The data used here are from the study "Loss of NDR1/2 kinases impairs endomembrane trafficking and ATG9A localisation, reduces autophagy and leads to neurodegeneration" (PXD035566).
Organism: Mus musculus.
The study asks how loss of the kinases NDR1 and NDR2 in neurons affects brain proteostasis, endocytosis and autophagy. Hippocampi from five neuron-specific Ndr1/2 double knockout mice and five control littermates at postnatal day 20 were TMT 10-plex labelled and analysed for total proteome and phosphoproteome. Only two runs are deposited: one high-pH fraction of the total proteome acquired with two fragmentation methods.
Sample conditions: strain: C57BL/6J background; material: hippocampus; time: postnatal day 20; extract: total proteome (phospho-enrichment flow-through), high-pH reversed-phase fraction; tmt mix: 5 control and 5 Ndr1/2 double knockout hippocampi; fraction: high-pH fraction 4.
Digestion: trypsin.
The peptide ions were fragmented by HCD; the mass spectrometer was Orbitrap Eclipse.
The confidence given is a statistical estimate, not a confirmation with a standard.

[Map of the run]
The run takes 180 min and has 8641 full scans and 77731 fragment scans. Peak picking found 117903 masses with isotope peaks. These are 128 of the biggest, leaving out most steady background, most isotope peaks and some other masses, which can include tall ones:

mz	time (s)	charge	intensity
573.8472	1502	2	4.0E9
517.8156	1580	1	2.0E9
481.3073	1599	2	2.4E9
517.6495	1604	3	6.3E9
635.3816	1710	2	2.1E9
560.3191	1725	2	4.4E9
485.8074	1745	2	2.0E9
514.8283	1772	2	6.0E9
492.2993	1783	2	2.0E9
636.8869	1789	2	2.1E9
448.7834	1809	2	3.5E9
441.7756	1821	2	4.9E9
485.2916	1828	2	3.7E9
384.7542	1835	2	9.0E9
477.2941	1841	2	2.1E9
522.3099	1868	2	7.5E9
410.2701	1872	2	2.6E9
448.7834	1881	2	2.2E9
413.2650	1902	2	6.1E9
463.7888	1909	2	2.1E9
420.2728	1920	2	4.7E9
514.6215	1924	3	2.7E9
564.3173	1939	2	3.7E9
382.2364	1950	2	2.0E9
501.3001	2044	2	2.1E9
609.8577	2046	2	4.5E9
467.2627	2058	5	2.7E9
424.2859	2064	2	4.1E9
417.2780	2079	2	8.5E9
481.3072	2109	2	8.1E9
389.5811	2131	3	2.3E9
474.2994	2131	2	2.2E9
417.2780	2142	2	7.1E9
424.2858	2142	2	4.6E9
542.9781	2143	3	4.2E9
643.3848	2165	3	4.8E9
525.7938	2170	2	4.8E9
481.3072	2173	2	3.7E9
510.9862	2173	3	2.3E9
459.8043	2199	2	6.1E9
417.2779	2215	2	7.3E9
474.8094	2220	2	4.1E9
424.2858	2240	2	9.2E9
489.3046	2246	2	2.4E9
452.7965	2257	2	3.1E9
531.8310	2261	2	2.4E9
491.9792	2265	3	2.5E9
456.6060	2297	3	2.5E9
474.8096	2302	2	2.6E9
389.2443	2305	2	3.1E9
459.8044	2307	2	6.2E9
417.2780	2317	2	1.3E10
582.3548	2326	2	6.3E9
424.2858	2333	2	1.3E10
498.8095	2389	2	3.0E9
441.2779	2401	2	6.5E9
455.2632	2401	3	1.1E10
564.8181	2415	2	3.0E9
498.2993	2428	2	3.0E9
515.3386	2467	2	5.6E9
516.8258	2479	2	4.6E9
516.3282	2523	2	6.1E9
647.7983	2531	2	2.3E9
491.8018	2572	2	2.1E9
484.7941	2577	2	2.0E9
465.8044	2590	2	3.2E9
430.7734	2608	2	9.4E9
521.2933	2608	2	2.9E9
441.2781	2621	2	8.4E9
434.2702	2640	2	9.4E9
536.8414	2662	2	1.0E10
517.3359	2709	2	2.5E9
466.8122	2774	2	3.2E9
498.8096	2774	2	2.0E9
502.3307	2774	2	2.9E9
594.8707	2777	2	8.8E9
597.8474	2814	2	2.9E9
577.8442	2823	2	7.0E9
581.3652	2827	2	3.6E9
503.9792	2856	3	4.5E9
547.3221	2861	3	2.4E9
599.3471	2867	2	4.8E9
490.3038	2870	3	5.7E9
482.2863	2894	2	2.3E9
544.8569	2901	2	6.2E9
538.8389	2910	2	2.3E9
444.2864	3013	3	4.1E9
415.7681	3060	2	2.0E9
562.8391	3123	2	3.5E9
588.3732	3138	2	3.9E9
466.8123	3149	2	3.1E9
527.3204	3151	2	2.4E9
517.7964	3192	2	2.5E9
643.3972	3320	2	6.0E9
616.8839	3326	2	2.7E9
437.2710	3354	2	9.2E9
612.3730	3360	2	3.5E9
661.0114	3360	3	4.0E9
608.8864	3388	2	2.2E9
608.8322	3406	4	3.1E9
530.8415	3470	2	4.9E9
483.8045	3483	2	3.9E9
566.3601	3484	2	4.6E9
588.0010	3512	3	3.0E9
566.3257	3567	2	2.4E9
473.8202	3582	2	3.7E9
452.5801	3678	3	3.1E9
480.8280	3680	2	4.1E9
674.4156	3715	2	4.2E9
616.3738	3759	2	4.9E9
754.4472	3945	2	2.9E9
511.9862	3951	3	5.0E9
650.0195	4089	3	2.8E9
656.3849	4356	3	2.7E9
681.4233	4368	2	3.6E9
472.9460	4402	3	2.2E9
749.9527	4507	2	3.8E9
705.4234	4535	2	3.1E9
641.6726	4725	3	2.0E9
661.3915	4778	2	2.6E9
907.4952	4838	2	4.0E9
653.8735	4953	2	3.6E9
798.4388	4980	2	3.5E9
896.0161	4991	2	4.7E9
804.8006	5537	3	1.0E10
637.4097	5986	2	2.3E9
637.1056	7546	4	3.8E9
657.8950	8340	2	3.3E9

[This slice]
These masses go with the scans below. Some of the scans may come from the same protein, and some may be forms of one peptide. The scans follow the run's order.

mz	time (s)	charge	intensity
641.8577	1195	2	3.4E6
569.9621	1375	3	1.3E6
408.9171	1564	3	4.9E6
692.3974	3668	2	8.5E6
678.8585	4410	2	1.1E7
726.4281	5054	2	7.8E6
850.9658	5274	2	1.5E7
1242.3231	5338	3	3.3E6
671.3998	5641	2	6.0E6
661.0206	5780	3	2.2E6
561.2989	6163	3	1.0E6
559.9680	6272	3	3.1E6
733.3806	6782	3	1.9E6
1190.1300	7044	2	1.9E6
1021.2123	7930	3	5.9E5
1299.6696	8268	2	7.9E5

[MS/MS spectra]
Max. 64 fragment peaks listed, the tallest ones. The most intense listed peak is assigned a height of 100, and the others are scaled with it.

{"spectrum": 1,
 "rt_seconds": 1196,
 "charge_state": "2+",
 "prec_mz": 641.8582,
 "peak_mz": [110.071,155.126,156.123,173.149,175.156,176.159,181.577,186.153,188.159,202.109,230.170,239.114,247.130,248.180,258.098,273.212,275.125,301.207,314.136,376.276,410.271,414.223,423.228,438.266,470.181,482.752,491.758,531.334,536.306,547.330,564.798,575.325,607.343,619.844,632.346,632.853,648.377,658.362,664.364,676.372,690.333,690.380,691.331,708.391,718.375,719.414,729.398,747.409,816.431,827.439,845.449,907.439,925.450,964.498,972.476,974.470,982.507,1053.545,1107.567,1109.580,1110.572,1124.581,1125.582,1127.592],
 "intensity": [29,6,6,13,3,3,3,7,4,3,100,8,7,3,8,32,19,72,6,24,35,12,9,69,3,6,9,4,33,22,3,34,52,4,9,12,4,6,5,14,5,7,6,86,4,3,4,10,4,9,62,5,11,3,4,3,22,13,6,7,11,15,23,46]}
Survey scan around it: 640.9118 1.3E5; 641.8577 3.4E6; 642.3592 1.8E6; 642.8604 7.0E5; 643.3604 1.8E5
Top hit: [TMT6plex]-AHHTAC[Carbamidomethyl]K[TMT6plex]
Match confidence: near certain
Source protein: Protein kinase C and casein kinase substrate in neurons protein 2 (Pacsin2, Q9WVE8)
Fragment annotation:
* 110.071 = imm. H
* 230.170 = cleaved tag
* 239.114 = HT internal
* 247.130 = HH-CO internal
* 273.212 = a1
* 275.125 = HH internal
* 301.207 = b1
* 376.276 = y1
* 410.271 = a2
* 414.223 = y5-H2O 2+
* 423.228 = y5 2+
* 438.266 = b2
* 470.181 = HTAC[Carbamidomethyl] internal
* 482.752 = y6-H2O 2+
* 491.758 = y6 2+
* 536.306 = y2
* 547.330 = a3
* 575.325 = b3
* 607.343 = y3
* 632.853 = p-H2O 2+
* 648.377 = a4
* 658.362 = b4-H2O
* 676.372 = b4
* 690.380 = y4-H2O
* 708.391 = y4
* 719.414 = a5
* 729.398 = b5-H2O
* 747.409 = b5
* 827.439 = y5-H2O
* 845.449 = y5
* 907.439 = b6
* 964.498 = y6-H2O
* 982.507 = y6

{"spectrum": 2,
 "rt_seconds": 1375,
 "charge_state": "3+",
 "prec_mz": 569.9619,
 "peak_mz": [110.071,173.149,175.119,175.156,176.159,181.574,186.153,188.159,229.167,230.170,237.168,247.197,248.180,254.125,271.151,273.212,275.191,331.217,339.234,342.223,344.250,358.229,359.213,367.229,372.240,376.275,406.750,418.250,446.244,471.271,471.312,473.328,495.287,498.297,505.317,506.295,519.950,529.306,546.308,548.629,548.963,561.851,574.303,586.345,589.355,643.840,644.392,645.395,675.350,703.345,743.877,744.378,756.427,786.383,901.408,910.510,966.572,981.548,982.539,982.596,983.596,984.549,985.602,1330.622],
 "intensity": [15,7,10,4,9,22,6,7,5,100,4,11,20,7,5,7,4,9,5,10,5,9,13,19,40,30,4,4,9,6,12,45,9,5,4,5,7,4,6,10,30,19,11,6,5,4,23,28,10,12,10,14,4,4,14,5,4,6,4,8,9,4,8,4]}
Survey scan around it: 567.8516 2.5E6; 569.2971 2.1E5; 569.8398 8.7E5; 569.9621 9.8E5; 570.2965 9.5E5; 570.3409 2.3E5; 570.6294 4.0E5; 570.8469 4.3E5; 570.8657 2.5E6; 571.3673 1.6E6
Top hit: [TMT6plex]-ESQEM[Oxidation]DNRPK[TMT6plex]
Match confidence: near certain
Source protein: Adaptin ear-binding coat-associated protein 1 (Necap1, Q9CR95)
Fragment annotation:
* 230.170 = cleaved tag
* 237.168 = y2 2+
* 331.217 = a1
* 359.213 = b1
* 372.240 = y4 2+
* 376.275 = y1
* 418.250 = a2
* 446.244 = b2
* 473.328 = y2
* 546.308 = a3
* 548.629 = p-CH4SO 3+
* 574.303 = b3
* 675.350 = a4
* 703.345 = b4
* 786.383 = b5-CH4SO
* 901.408 = b6-CH4SO

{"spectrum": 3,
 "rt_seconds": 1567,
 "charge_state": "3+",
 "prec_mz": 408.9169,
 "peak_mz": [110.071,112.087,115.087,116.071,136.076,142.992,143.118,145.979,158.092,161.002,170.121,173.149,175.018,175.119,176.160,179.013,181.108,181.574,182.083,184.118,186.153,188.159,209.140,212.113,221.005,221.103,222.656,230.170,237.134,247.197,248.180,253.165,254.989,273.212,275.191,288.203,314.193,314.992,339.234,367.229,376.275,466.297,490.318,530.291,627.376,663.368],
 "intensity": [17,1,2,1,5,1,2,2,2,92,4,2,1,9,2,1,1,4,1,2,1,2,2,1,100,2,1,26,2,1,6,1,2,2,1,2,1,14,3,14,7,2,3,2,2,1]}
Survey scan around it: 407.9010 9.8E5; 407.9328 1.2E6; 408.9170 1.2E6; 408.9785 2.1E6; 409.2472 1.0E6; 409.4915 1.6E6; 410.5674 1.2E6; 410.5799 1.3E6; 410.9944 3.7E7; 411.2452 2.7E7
Top hit: none found

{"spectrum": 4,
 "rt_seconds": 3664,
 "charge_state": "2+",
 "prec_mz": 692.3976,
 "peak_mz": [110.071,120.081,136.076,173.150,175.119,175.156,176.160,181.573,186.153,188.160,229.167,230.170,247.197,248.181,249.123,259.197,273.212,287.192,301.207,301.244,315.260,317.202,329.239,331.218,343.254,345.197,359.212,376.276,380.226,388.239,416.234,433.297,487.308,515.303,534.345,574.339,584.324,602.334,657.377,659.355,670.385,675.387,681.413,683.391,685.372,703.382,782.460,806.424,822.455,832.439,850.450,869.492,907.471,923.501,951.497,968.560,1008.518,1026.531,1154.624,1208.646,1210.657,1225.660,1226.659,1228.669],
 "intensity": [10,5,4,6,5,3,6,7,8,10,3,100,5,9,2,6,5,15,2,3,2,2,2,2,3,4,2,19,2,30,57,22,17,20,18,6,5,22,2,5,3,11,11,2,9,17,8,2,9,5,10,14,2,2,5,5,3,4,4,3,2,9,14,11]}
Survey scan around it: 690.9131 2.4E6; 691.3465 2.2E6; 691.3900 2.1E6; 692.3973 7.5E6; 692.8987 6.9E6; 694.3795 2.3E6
Top hit: [TMT6plex]-GEVSTFTGK[TMT6plex]
Match confidence: near certain
Source protein: Malectin (Mlec, Q6ZQI3)
Fragment annotation:
* 120.081 = imm. F
* 230.170 = cleaved tag
* 249.123 = TF internal
* 259.197 = a1
* 287.192 = b1
* 376.276 = y1
* 388.239 = a2
* 416.234 = b2
* 433.297 = y2
* 487.308 = a3
* 515.303 = b3
* 534.345 = y3
* 574.339 = a4
* 584.324 = b4-H2O
* 602.334 = b4
* 675.387 = a5
* 681.413 = y4
* 683.391 = p-H2O 2+
* 685.372 = b5-H2O
* 703.382 = b5
* 782.460 = y5
* 822.455 = a6
* 832.439 = b6-H2O
* 850.450 = b6
* 869.492 = y6
* 923.501 = a7
* 951.497 = b7
* 968.560 = y7
* 1008.518 = b8

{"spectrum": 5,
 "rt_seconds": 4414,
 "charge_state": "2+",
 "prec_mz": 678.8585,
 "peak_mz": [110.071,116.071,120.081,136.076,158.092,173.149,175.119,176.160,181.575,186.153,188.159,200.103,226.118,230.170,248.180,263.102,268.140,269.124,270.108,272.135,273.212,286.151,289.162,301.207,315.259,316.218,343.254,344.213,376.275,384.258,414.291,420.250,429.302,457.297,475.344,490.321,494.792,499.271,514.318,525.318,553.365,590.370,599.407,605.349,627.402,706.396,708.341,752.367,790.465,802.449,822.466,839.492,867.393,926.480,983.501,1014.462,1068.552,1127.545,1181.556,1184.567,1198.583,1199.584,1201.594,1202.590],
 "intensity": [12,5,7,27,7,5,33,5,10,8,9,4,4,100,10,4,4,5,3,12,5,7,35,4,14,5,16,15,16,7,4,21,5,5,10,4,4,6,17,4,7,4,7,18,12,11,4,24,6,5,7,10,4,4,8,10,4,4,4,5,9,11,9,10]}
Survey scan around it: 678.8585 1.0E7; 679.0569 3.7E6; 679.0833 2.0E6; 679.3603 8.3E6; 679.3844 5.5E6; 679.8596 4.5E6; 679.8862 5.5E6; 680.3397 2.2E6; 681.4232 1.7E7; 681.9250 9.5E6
Top hit: [TMT6plex]-IFDTYGGAQR
Match confidence: near certain
Source protein: ELMO domain-containing protein 2 (Elmod2, Q8BGF6)
Fragment annotation:
* 120.081 = imm. F
* 136.076 = imm. Y
* 158.092 = y1-NH3
* 175.119 = y1
* 230.170 = cleaved tag
* 286.151 = y2-NH3
* 315.259 = a1
* 343.254 = b1
* 490.321 = b2
* 605.349 = b3
* 706.396 = b4
* 752.367 = y7
* 867.393 = y8
* 926.480 = b6
* 983.501 = b7
* 1014.462 = y9

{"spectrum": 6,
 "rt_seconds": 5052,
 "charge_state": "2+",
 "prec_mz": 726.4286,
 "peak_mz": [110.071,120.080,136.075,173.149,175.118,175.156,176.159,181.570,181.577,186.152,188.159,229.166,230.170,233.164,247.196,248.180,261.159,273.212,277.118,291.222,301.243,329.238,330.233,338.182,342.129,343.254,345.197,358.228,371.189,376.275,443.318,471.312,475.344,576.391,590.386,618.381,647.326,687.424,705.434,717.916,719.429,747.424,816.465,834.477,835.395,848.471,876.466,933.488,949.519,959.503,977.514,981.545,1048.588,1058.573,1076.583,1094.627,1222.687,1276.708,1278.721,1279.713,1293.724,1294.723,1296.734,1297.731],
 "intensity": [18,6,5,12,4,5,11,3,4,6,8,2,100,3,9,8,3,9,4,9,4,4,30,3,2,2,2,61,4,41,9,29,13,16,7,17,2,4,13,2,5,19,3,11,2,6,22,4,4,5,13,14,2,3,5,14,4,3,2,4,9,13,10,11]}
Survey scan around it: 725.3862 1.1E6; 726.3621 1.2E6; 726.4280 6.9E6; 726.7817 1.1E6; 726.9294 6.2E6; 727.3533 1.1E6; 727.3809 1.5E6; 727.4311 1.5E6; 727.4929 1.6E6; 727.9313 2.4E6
Top hit: [TMT6plex]-QLFEETVK[TMT6plex]
Match confidence: near certain
Source protein: Golgin subfamily A member 7B (GOLGA7B, Q9D428)
Fragment annotation:
* 120.080 = imm. F
* 230.170 = cleaved tag
* 233.164 = LF-CO internal
* 261.159 = LF internal
* 277.118 = FE internal
* 330.233 = a1
* 358.228 = b1
* 376.275 = y1
* 443.318 = a2
* 471.312 = b2
* 475.344 = y2
* 576.391 = y3
* 590.386 = a3
* 618.381 = b3
* 687.424 = y4-H2O
* 705.434 = y4
* 717.916 = p-NH3 2+
* 719.429 = a4
* 747.424 = b4
* 816.465 = y5-H2O
* 834.477 = y5
* 848.471 = a5
* 876.466 = b5
* 949.519 = a6
* 959.503 = b6-H2O
* 977.514 = b6
* 981.545 = y6
* 1048.588 = a7
* 1058.573 = b7-H2O
* 1076.583 = b7
* 1094.627 = y7

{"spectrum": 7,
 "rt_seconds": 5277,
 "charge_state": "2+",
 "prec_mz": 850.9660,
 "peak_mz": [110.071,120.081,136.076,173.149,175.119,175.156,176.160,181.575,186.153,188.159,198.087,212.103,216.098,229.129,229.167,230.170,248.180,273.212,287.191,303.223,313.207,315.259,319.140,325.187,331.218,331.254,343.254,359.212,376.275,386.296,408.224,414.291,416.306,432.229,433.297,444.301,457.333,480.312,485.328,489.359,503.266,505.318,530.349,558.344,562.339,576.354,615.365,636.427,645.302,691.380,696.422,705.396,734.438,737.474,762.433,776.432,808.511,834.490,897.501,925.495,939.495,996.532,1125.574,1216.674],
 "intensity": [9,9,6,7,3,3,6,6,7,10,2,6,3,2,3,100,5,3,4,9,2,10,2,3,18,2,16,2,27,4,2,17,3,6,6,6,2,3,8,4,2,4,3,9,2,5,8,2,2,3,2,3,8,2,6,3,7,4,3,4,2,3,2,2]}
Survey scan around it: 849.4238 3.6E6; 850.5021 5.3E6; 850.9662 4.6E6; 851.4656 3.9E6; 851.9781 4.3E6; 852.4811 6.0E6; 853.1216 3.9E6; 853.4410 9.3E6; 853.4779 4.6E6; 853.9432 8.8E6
Top hit: [TMT6plex]-TLNGFYAEAEK[TMT6plex]
Match confidence: near certain
Source protein: Golgin subfamily A member 7B (GOLGA7B, Q9D428)
Fragment annotation:
* 120.081 = imm. F
* 136.076 = imm. Y
* 230.170 = cleaved tag
* 303.223 = a1
* 319.140 = NGF internal
* 331.218 = b1
* 376.275 = y1
* 416.306 = a2
* 444.301 = b2
* 505.318 = y2
* 530.349 = a3
* 558.344 = b3
* 576.354 = y3
* 615.365 = b4
* 705.396 = y4
* 734.438 = a5
* 762.433 = b5
* 776.432 = y5
* 897.501 = a6
* 925.495 = b6
* 939.495 = y6
* 996.532 = b7
* 1125.574 = b8

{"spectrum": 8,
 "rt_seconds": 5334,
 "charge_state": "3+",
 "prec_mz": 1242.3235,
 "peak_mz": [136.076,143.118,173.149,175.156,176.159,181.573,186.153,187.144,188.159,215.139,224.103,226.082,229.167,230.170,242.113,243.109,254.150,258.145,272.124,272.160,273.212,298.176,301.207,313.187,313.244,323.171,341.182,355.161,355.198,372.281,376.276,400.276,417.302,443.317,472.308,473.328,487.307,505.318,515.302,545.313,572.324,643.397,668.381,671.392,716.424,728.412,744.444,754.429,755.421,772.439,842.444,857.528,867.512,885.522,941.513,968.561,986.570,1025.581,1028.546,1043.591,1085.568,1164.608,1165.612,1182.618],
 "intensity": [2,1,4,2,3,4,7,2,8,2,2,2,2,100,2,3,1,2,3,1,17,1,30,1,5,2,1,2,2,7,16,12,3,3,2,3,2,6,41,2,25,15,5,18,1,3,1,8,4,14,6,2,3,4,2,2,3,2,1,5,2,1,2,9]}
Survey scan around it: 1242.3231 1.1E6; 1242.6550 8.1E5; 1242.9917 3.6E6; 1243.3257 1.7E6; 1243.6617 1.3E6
Top hit: [TMT6plex]-AVDGVTLTGINQTGDQSGQNK[TMT6plex]PGSVSSYEK[TMT6plex]
Match confidence: near certain
Source protein: a variant or close relative of Protein kinase C and casein kinase substrate in neurons protein 2 (Pacsin2, Q9WVE8)
Fragment annotation:
* 136.076 = imm. Y
* 187.144 = TL-CO internal
* 215.139 = TL internal
* 224.103 = PGS-H2O internal
* 230.170 = cleaved tag
* 242.113 = PGS internal
* 243.109 = NQ internal
* 254.150 = LTG-H2O internal
* 258.145 = GVT internal
* 272.124 = VDG internal
* 272.160 = LTG internal
* 273.212 = a1
* 301.207 = b1
* 341.182 = PGSV internal
* 372.281 = a2
* 376.276 = y1
* 400.276 = b2
* 472.308 = NK[TMT6plex] internal
* 487.307 = a3
* 505.318 = y2
* 515.302 = b3
* 572.324 = b4
* 643.397 = a5
* 668.381 = y3
* 671.392 = b5
* 744.444 = a6
* 754.429 = b6-H2O
* 772.439 = b6
* 842.444 = y5
* 857.528 = a7
* 867.512 = b7-H2O
* 885.522 = b7
* 941.513 = y6
* 968.561 = b8-H2O
* 986.570 = b8
* 1025.581 = b9-H2O
* 1028.546 = y7
* 1043.591 = b9
* 1085.568 = y8
* 1164.608 = y9-H2O
* 1165.612 = y9-H2O iso1
* 1182.618 = y9

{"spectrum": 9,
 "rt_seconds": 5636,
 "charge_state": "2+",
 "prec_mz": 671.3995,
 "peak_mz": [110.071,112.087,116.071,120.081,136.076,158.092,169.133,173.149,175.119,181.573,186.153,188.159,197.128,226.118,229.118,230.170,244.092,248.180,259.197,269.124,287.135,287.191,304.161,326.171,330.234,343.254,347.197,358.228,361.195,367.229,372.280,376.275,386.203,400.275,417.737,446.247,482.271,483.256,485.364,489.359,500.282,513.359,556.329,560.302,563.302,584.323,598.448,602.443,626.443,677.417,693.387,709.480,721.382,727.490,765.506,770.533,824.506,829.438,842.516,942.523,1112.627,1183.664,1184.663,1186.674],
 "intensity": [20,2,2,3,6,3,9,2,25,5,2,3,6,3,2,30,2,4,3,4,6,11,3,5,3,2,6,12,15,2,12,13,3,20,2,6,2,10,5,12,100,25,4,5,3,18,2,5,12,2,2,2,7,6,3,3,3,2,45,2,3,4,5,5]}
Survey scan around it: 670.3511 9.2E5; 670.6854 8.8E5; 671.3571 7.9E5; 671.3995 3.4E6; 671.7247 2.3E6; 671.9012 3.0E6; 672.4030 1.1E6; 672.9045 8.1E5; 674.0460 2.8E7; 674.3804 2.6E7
Top hit: [TMT6plex]-GLLLTDPVER
Match confidence: near certain
Source protein: Golgin subfamily A member 7B (GOLGA7B, Q9D428)
Fragment annotation:
* 112.087 = imm. R-NH3
* 158.092 = y1-NH3
* 169.133 = PV-CO internal
* 175.119 = y1
* 197.128 = PV internal
* 229.118 = VE internal
* 230.170 = cleaved tag
* 259.197 = a1
* 287.135 = y2-NH3
* 287.191 = b1
* 304.161 = y2
* 326.171 = PVE internal
* 372.280 = a2
* 386.203 = y3-NH3
* 400.275 = b2
* 482.271 = y4-H2O
* 483.256 = y4-NH3
* 485.364 = a3
* 500.282 = y4
* 513.359 = b3
* 598.448 = a4
* 626.443 = b4
* 709.480 = b5-H2O
* 727.490 = b5
* 824.506 = b6-H2O
* 829.438 = y7
* 842.516 = b6
* 942.523 = y8
Another precursor seems to contribute: [TMT6plex]-QPEHLGLDQYIIK[TMT6plex], charge 3, m/z 671.39; its peaks: y1 376.275, y2 489.359, b3 584.323, y3 602.443, b4 721.382, y4 765.506

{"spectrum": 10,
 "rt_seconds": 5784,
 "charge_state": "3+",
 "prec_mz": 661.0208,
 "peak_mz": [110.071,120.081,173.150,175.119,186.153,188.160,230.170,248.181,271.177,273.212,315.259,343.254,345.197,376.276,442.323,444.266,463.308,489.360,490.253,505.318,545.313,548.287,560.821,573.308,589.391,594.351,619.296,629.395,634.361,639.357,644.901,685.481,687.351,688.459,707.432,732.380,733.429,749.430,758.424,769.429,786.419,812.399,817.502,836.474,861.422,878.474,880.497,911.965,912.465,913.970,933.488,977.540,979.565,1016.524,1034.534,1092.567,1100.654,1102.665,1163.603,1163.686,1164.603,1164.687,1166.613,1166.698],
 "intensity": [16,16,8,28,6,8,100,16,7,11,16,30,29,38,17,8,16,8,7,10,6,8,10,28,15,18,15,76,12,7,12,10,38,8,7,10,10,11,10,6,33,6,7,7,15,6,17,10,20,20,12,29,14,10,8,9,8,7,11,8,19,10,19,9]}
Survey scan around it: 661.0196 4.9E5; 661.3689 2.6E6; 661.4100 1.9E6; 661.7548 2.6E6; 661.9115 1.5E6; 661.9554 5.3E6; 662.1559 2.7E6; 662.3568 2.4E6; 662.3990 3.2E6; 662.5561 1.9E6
Top hit: [TMT6plex]-MEELEAGRELMSK[TMT6plex]
Match confidence: very likely
Source protein: Galactokinase (Galk1, Q9R0N0)
Fragment annotation:
* 230.170 = cleaved tag
* 376.276 = y1
* 463.308 = y2
* 490.253 = b2
* 560.821 = y8 2+
* 594.351 = y3
* 619.296 = b3
* 707.432 = y4
* 732.380 = b4
* 836.474 = y5
* 861.422 = b5

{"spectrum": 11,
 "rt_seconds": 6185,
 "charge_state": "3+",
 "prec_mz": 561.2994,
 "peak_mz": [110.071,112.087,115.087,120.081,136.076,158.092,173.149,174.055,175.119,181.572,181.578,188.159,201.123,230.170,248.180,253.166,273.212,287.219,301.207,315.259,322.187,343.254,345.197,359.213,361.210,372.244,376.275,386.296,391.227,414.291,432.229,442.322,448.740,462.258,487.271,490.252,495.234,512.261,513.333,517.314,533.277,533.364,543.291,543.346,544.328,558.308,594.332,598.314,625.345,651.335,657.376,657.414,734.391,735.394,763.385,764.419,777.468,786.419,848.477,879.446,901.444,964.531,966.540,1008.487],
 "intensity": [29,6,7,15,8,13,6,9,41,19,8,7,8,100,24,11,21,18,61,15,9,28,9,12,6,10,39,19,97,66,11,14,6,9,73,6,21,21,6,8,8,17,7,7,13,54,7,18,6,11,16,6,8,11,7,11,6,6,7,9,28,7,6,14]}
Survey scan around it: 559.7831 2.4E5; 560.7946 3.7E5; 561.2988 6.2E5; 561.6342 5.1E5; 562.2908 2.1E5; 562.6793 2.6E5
Top hit: [TMT6plex]-AADAVEDLRW[Trp->Kynurenin]FR
Match confidence: very likely
Source protein: Protein kinase C and casein kinase substrate in neurons protein 2 (Pacsin2, Q9WVE8)
Fragment annotation:
* 112.087 = imm. R-NH3
* 120.081 = imm. F
* 158.092 = y1-NH3
* 175.119 = y1
* 230.170 = cleaved tag
* 273.212 = a1
* 301.207 = b1
* 322.187 = y2
* 372.244 = b2
* 391.227 = y5 2+
* 448.740 = y6 2+
* 487.271 = b3
* 495.234 = y3-NH3
* 512.261 = y3
* 558.308 = b4
* 598.314 = y9 2+
* 651.335 = y4-NH3
* 657.376 = b5
* 764.419 = y5-NH3
* 786.419 = b6
* 879.446 = y6-NH3
* 901.444 = b7
* 1008.487 = y7-NH3

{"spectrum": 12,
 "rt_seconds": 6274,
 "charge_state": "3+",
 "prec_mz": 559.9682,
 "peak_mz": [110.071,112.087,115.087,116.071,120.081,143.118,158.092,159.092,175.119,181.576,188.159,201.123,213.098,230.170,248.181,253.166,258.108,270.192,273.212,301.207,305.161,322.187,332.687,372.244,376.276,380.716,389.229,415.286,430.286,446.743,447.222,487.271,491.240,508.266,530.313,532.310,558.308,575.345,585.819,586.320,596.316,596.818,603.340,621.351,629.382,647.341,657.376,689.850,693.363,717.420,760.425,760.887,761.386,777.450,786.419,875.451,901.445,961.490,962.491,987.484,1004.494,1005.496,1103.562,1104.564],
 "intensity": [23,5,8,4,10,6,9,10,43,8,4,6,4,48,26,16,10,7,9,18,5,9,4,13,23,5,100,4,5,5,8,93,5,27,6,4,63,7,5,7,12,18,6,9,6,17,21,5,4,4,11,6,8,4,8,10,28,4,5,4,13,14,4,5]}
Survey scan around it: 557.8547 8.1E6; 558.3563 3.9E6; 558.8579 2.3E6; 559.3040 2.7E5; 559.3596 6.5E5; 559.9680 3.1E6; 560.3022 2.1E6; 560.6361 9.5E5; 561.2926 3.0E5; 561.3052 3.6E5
Compared with scan 11, the neutral mass is about 3.99 Da lighter. Shared peaks include that scan's b2, b3, b4, b5, b6, b7, y1 and y2. Shifted by that mass, divided by the ion's charge: that scan's y3 to 508.266, y5 2+ to 389.229, y6 2+ to 446.743, y9 2+ to 596.316.
Top hit: [TMT6plex]-AADAVEDLRWFR
Match confidence: near certain
Source protein: Protein kinase C and casein kinase substrate in neurons protein 2 (Pacsin2, Q9WVE8)
Fragment annotation:
* 112.087 = imm. R-NH3
* 120.081 = imm. F
* 158.092 = y1-NH3
* 159.092 = imm. W
* 175.119 = y1
* 230.170 = cleaved tag
* 258.108 = ADA internal
* 270.192 = LR internal
* 273.212 = a1
* 301.207 = b1
* 305.161 = y2-NH3
* 322.187 = y2
* 332.687 = y4 2+
* 372.244 = b2
* 380.716 = y5-NH3 2+
* 389.229 = y5 2+
* 446.743 = y6 2+
* 487.271 = b3
* 491.240 = y3-NH3
* 508.266 = y3
* 530.313 = a4
* 558.308 = b4
* 585.819 = b9 2+
* 586.320 = b9 2+ iso1
* 596.316 = y9 2+
* 596.818 = y9 2+ iso1
* 603.340 = LRWF internal
* 629.382 = a5
* 647.341 = y4-NH3
* 657.376 = b5
* 760.425 = y5-NH3
* 777.450 = y5
* 786.419 = b6
* 875.451 = y6-NH3
* 901.445 = b7
* 1004.494 = y7-NH3
* 1005.496 = y7-NH3 iso1
* 1103.562 = y8-NH3
* 1104.564 = y8-NH3 iso1

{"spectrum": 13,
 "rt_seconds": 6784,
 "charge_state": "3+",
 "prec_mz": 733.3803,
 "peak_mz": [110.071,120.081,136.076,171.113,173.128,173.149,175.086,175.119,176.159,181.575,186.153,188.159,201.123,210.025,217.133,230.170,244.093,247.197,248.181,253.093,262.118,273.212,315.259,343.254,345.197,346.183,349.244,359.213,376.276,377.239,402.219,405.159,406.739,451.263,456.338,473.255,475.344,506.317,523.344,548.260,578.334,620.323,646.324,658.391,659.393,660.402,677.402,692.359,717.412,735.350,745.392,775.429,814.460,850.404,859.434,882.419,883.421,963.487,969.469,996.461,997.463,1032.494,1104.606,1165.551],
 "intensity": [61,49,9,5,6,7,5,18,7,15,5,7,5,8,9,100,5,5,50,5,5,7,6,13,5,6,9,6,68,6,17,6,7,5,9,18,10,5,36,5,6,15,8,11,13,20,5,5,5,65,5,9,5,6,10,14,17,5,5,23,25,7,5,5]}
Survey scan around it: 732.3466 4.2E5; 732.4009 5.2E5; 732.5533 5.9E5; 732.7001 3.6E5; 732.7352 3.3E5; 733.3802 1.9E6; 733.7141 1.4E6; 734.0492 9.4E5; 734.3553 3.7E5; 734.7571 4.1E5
Top hit: [TMT6plex]-GDAFDFNVSLQDHFK[TMT6plex]
Match confidence: near certain
Source protein: Adaptin ear-binding coat-associated protein 1 (Necap1, Q9CR95)
Fragment annotation:
* 110.071 = imm. H
* 120.081 = imm. F
* 173.128 = SL-CO internal
* 201.123 = SL internal
* 230.170 = cleaved tag
* 244.093 = QD internal
* 253.093 = DH internal
* 262.118 = FN internal
* 376.276 = y1
* 402.219 = b2
* 473.255 = b3
* 506.317 = y2-NH3
* 523.344 = y2
* 620.323 = b4
* 660.402 = y3
* 735.350 = b5
* 775.429 = y4
* 882.419 = b6
* 996.461 = b7
* 997.463 = b7 iso1

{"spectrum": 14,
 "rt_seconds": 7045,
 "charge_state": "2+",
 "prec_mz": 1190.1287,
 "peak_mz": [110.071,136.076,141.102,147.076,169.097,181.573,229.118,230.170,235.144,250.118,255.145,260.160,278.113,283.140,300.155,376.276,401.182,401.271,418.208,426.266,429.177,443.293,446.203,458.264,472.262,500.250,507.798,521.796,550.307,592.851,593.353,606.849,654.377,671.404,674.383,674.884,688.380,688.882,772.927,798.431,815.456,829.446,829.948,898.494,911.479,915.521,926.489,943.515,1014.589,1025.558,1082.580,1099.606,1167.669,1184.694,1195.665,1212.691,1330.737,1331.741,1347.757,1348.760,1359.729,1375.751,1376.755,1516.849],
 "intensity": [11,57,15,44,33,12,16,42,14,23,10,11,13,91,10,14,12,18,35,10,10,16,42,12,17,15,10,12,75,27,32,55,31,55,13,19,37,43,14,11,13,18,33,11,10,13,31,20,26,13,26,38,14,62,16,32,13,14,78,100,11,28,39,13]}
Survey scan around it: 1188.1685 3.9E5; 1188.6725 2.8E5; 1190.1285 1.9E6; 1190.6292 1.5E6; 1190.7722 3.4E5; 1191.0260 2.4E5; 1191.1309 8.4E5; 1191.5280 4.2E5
Top hit: [TMT6plex]-GRLDSGQVGLYPANYVEAIQ
Match confidence: near certain
Source protein: Protein kinase C and casein kinase substrate in neurons protein 2 (Pacsin2, Q9WVE8)
Fragment annotation:
* 136.076 = imm. Y
* 147.076 = y1
* 230.170 = cleaved tag
* 260.160 = y2
* 283.140 = PAN internal
* 300.155 = VEA internal
* 426.266 = b2-NH3
* 443.293 = b2
* 446.203 = YPAN internal
* 606.849 = b10 2+
* 654.377 = b4-NH3
* 671.404 = b4
* 688.380 = b11 2+
* 688.882 = b11 2+ iso1
* 798.431 = b6-NH3
* 815.456 = b6
* 829.446 = b14 2+
* 829.948 = b14 2+ iso1
* 915.521 = a7
* 926.489 = b7-NH3
* 943.515 = b7
* 1025.558 = b8-NH3
* 1082.580 = b9-NH3
* 1099.606 = b9
* 1184.694 = a10
* 1195.665 = b10-NH3
* 1212.691 = b10
* 1347.757 = a11
* 1348.760 = a11 iso1
* 1375.751 = b11
* 1376.755 = b11 iso1

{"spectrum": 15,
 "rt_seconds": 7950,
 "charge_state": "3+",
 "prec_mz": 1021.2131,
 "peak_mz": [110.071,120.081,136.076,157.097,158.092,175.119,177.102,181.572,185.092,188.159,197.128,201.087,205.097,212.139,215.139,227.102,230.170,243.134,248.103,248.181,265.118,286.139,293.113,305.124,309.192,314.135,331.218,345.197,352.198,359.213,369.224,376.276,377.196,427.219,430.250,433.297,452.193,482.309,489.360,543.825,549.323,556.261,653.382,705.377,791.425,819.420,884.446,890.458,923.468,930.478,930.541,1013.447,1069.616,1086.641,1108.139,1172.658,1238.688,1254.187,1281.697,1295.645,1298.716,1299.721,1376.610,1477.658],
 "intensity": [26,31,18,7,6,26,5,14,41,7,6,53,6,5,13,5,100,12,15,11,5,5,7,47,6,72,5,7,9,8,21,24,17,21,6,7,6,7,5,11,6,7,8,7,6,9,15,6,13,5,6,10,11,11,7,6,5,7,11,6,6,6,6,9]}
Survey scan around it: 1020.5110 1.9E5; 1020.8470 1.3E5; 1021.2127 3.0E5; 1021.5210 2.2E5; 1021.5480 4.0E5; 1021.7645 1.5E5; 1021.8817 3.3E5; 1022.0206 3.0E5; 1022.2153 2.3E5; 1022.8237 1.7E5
Top hit: [Acetyl]-AAELEYESVLC[Carbamidomethyl]VK[TMT6plex]PDVSVYRIPPR
Match confidence: very likely
Source protein: Adaptin ear-binding coat-associated protein 1 (Necap1, Q9CR95)
Fragment annotation:
* 136.076 = imm. Y
* 157.097 = a2
* 158.092 = y1-NH3
* 175.119 = y1
* 185.092 = b2
* 230.170 = cleaved tag
* 286.139 = a3
* 314.135 = b3
* 352.198 = y3-NH3
* 369.224 = y3
* 427.219 = b4
* 482.309 = y4
* 543.825 = y9 2+
* 556.261 = b5
* 1069.616 = y9-NH3
* 1086.641 = y9
* 1281.697 = y11-NH3
* 1298.716 = y11
* 1299.721 = y11 iso1

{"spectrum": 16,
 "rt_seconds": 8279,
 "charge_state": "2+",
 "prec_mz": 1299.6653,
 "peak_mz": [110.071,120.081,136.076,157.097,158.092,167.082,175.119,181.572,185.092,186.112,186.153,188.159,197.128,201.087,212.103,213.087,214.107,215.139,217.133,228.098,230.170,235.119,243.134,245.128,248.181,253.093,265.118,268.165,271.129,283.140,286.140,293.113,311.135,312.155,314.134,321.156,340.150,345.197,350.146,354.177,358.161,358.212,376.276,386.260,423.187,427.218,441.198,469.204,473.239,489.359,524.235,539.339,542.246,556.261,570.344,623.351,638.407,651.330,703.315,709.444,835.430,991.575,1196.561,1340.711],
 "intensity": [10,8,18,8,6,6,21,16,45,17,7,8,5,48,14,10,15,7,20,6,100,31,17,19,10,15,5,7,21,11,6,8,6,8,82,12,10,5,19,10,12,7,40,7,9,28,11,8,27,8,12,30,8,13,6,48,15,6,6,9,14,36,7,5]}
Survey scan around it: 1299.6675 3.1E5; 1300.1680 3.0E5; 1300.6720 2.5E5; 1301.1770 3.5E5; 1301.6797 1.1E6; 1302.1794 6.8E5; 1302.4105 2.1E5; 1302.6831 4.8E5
Relative to scan 15, this peptide measures about 463.30 Da lighter. The peaks in common include that scan's b2, b3, b4, b5 and y1. Moved by the same mass: scan 15's y9 to 623.351 (y5 here), y11 to 835.430 (y7 here).
Top hit: [Acetyl]-AAELEYESVLC[Carbamidomethyl]VK[TMT6plex]PDVSVYR
Match confidence: very likely
Source protein: Adaptin ear-binding coat-associated protein 1 (Necap1, Q9CR95)
Fragment annotation:
* 136.076 = imm. Y
* 157.097 = a2
* 158.092 = y1-NH3
* 167.082 = b2-H2O
* 175.119 = y1
* 185.092 = b2
* 230.170 = cleaved tag
* 286.140 = a3
* 312.155 = PDV internal
* 314.134 = b3
* 321.156 = y2-NH3
* 427.218 = b4
* 556.261 = b5
* 570.344 = K[TMT6plex]PD internal
* 623.351 = y5
* 835.430 = y7

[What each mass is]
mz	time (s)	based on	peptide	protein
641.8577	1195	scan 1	[TMT6plex]-AHHTAC[Carbamidomethyl]K[TMT6plex]	Pacsin2
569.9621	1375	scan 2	[TMT6plex]-ESQEM[Oxidation]DNRPK[TMT6plex]	Necap1
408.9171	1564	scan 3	unassigned	-
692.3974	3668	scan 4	[TMT6plex]-GEVSTFTGK[TMT6plex]	Mlec
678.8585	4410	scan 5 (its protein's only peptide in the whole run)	[TMT6plex]-IFDTYGGAQR	Elmod2 (rests on one peptide)
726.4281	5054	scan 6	[TMT6plex]-QLFEETVK[TMT6plex]	GOLGA7B
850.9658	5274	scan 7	[TMT6plex]-TLNGFYAEAEK[TMT6plex]	GOLGA7B
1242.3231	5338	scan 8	[TMT6plex]-AVDGVTLTGINQTGDQSGQNK[TMT6plex]PGSVSSYEK[TMT6plex]	a variant or close relative of Pacsin2
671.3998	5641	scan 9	[TMT6plex]-GLLLTDPVER	GOLGA7B
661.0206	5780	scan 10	[TMT6plex]-MEELEAGRELMSK[TMT6plex]	Galk1
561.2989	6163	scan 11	[TMT6plex]-AADAVEDLRW[Trp->Kynurenin]FR	Pacsin2
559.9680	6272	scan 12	[TMT6plex]-AADAVEDLRWFR	Pacsin2
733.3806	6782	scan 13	[TMT6plex]-GDAFDFNVSLQDHFK[TMT6plex]	Necap1
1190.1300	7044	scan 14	[TMT6plex]-GRLDSGQVGLYPANYVEAIQ	Pacsin2
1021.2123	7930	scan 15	[Acetyl]-AAELEYESVLC[Carbamidomethyl]VK[TMT6plex]PDVSVYRIPPR	Necap1
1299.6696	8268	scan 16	[Acetyl]-AAELEYESVLC[Carbamidomethyl]VK[TMT6plex]PDVSVYR	Necap1

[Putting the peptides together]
- Scans 1, 8, 11, 12 and 14: 4 peptides of Protein kinase C and casein kinase substrate in neurons protein 2 (Pacsin2, Q9WVE8) or of its close relatives.
- Scans 2, 13, 15 and 16: 4 peptides of Adaptin ear-binding coat-associated protein 1 (Necap1, Q9CR95). These scans cover residues 2-25, 114-128 and 139-148 of its 275 residues.
- Scans 6, 7 and 9: 3 peptides of Golgin subfamily A member 7B (GOLGA7B, Q9D428). These scans cover residues 50-68 and 118-127 of its 167 residues.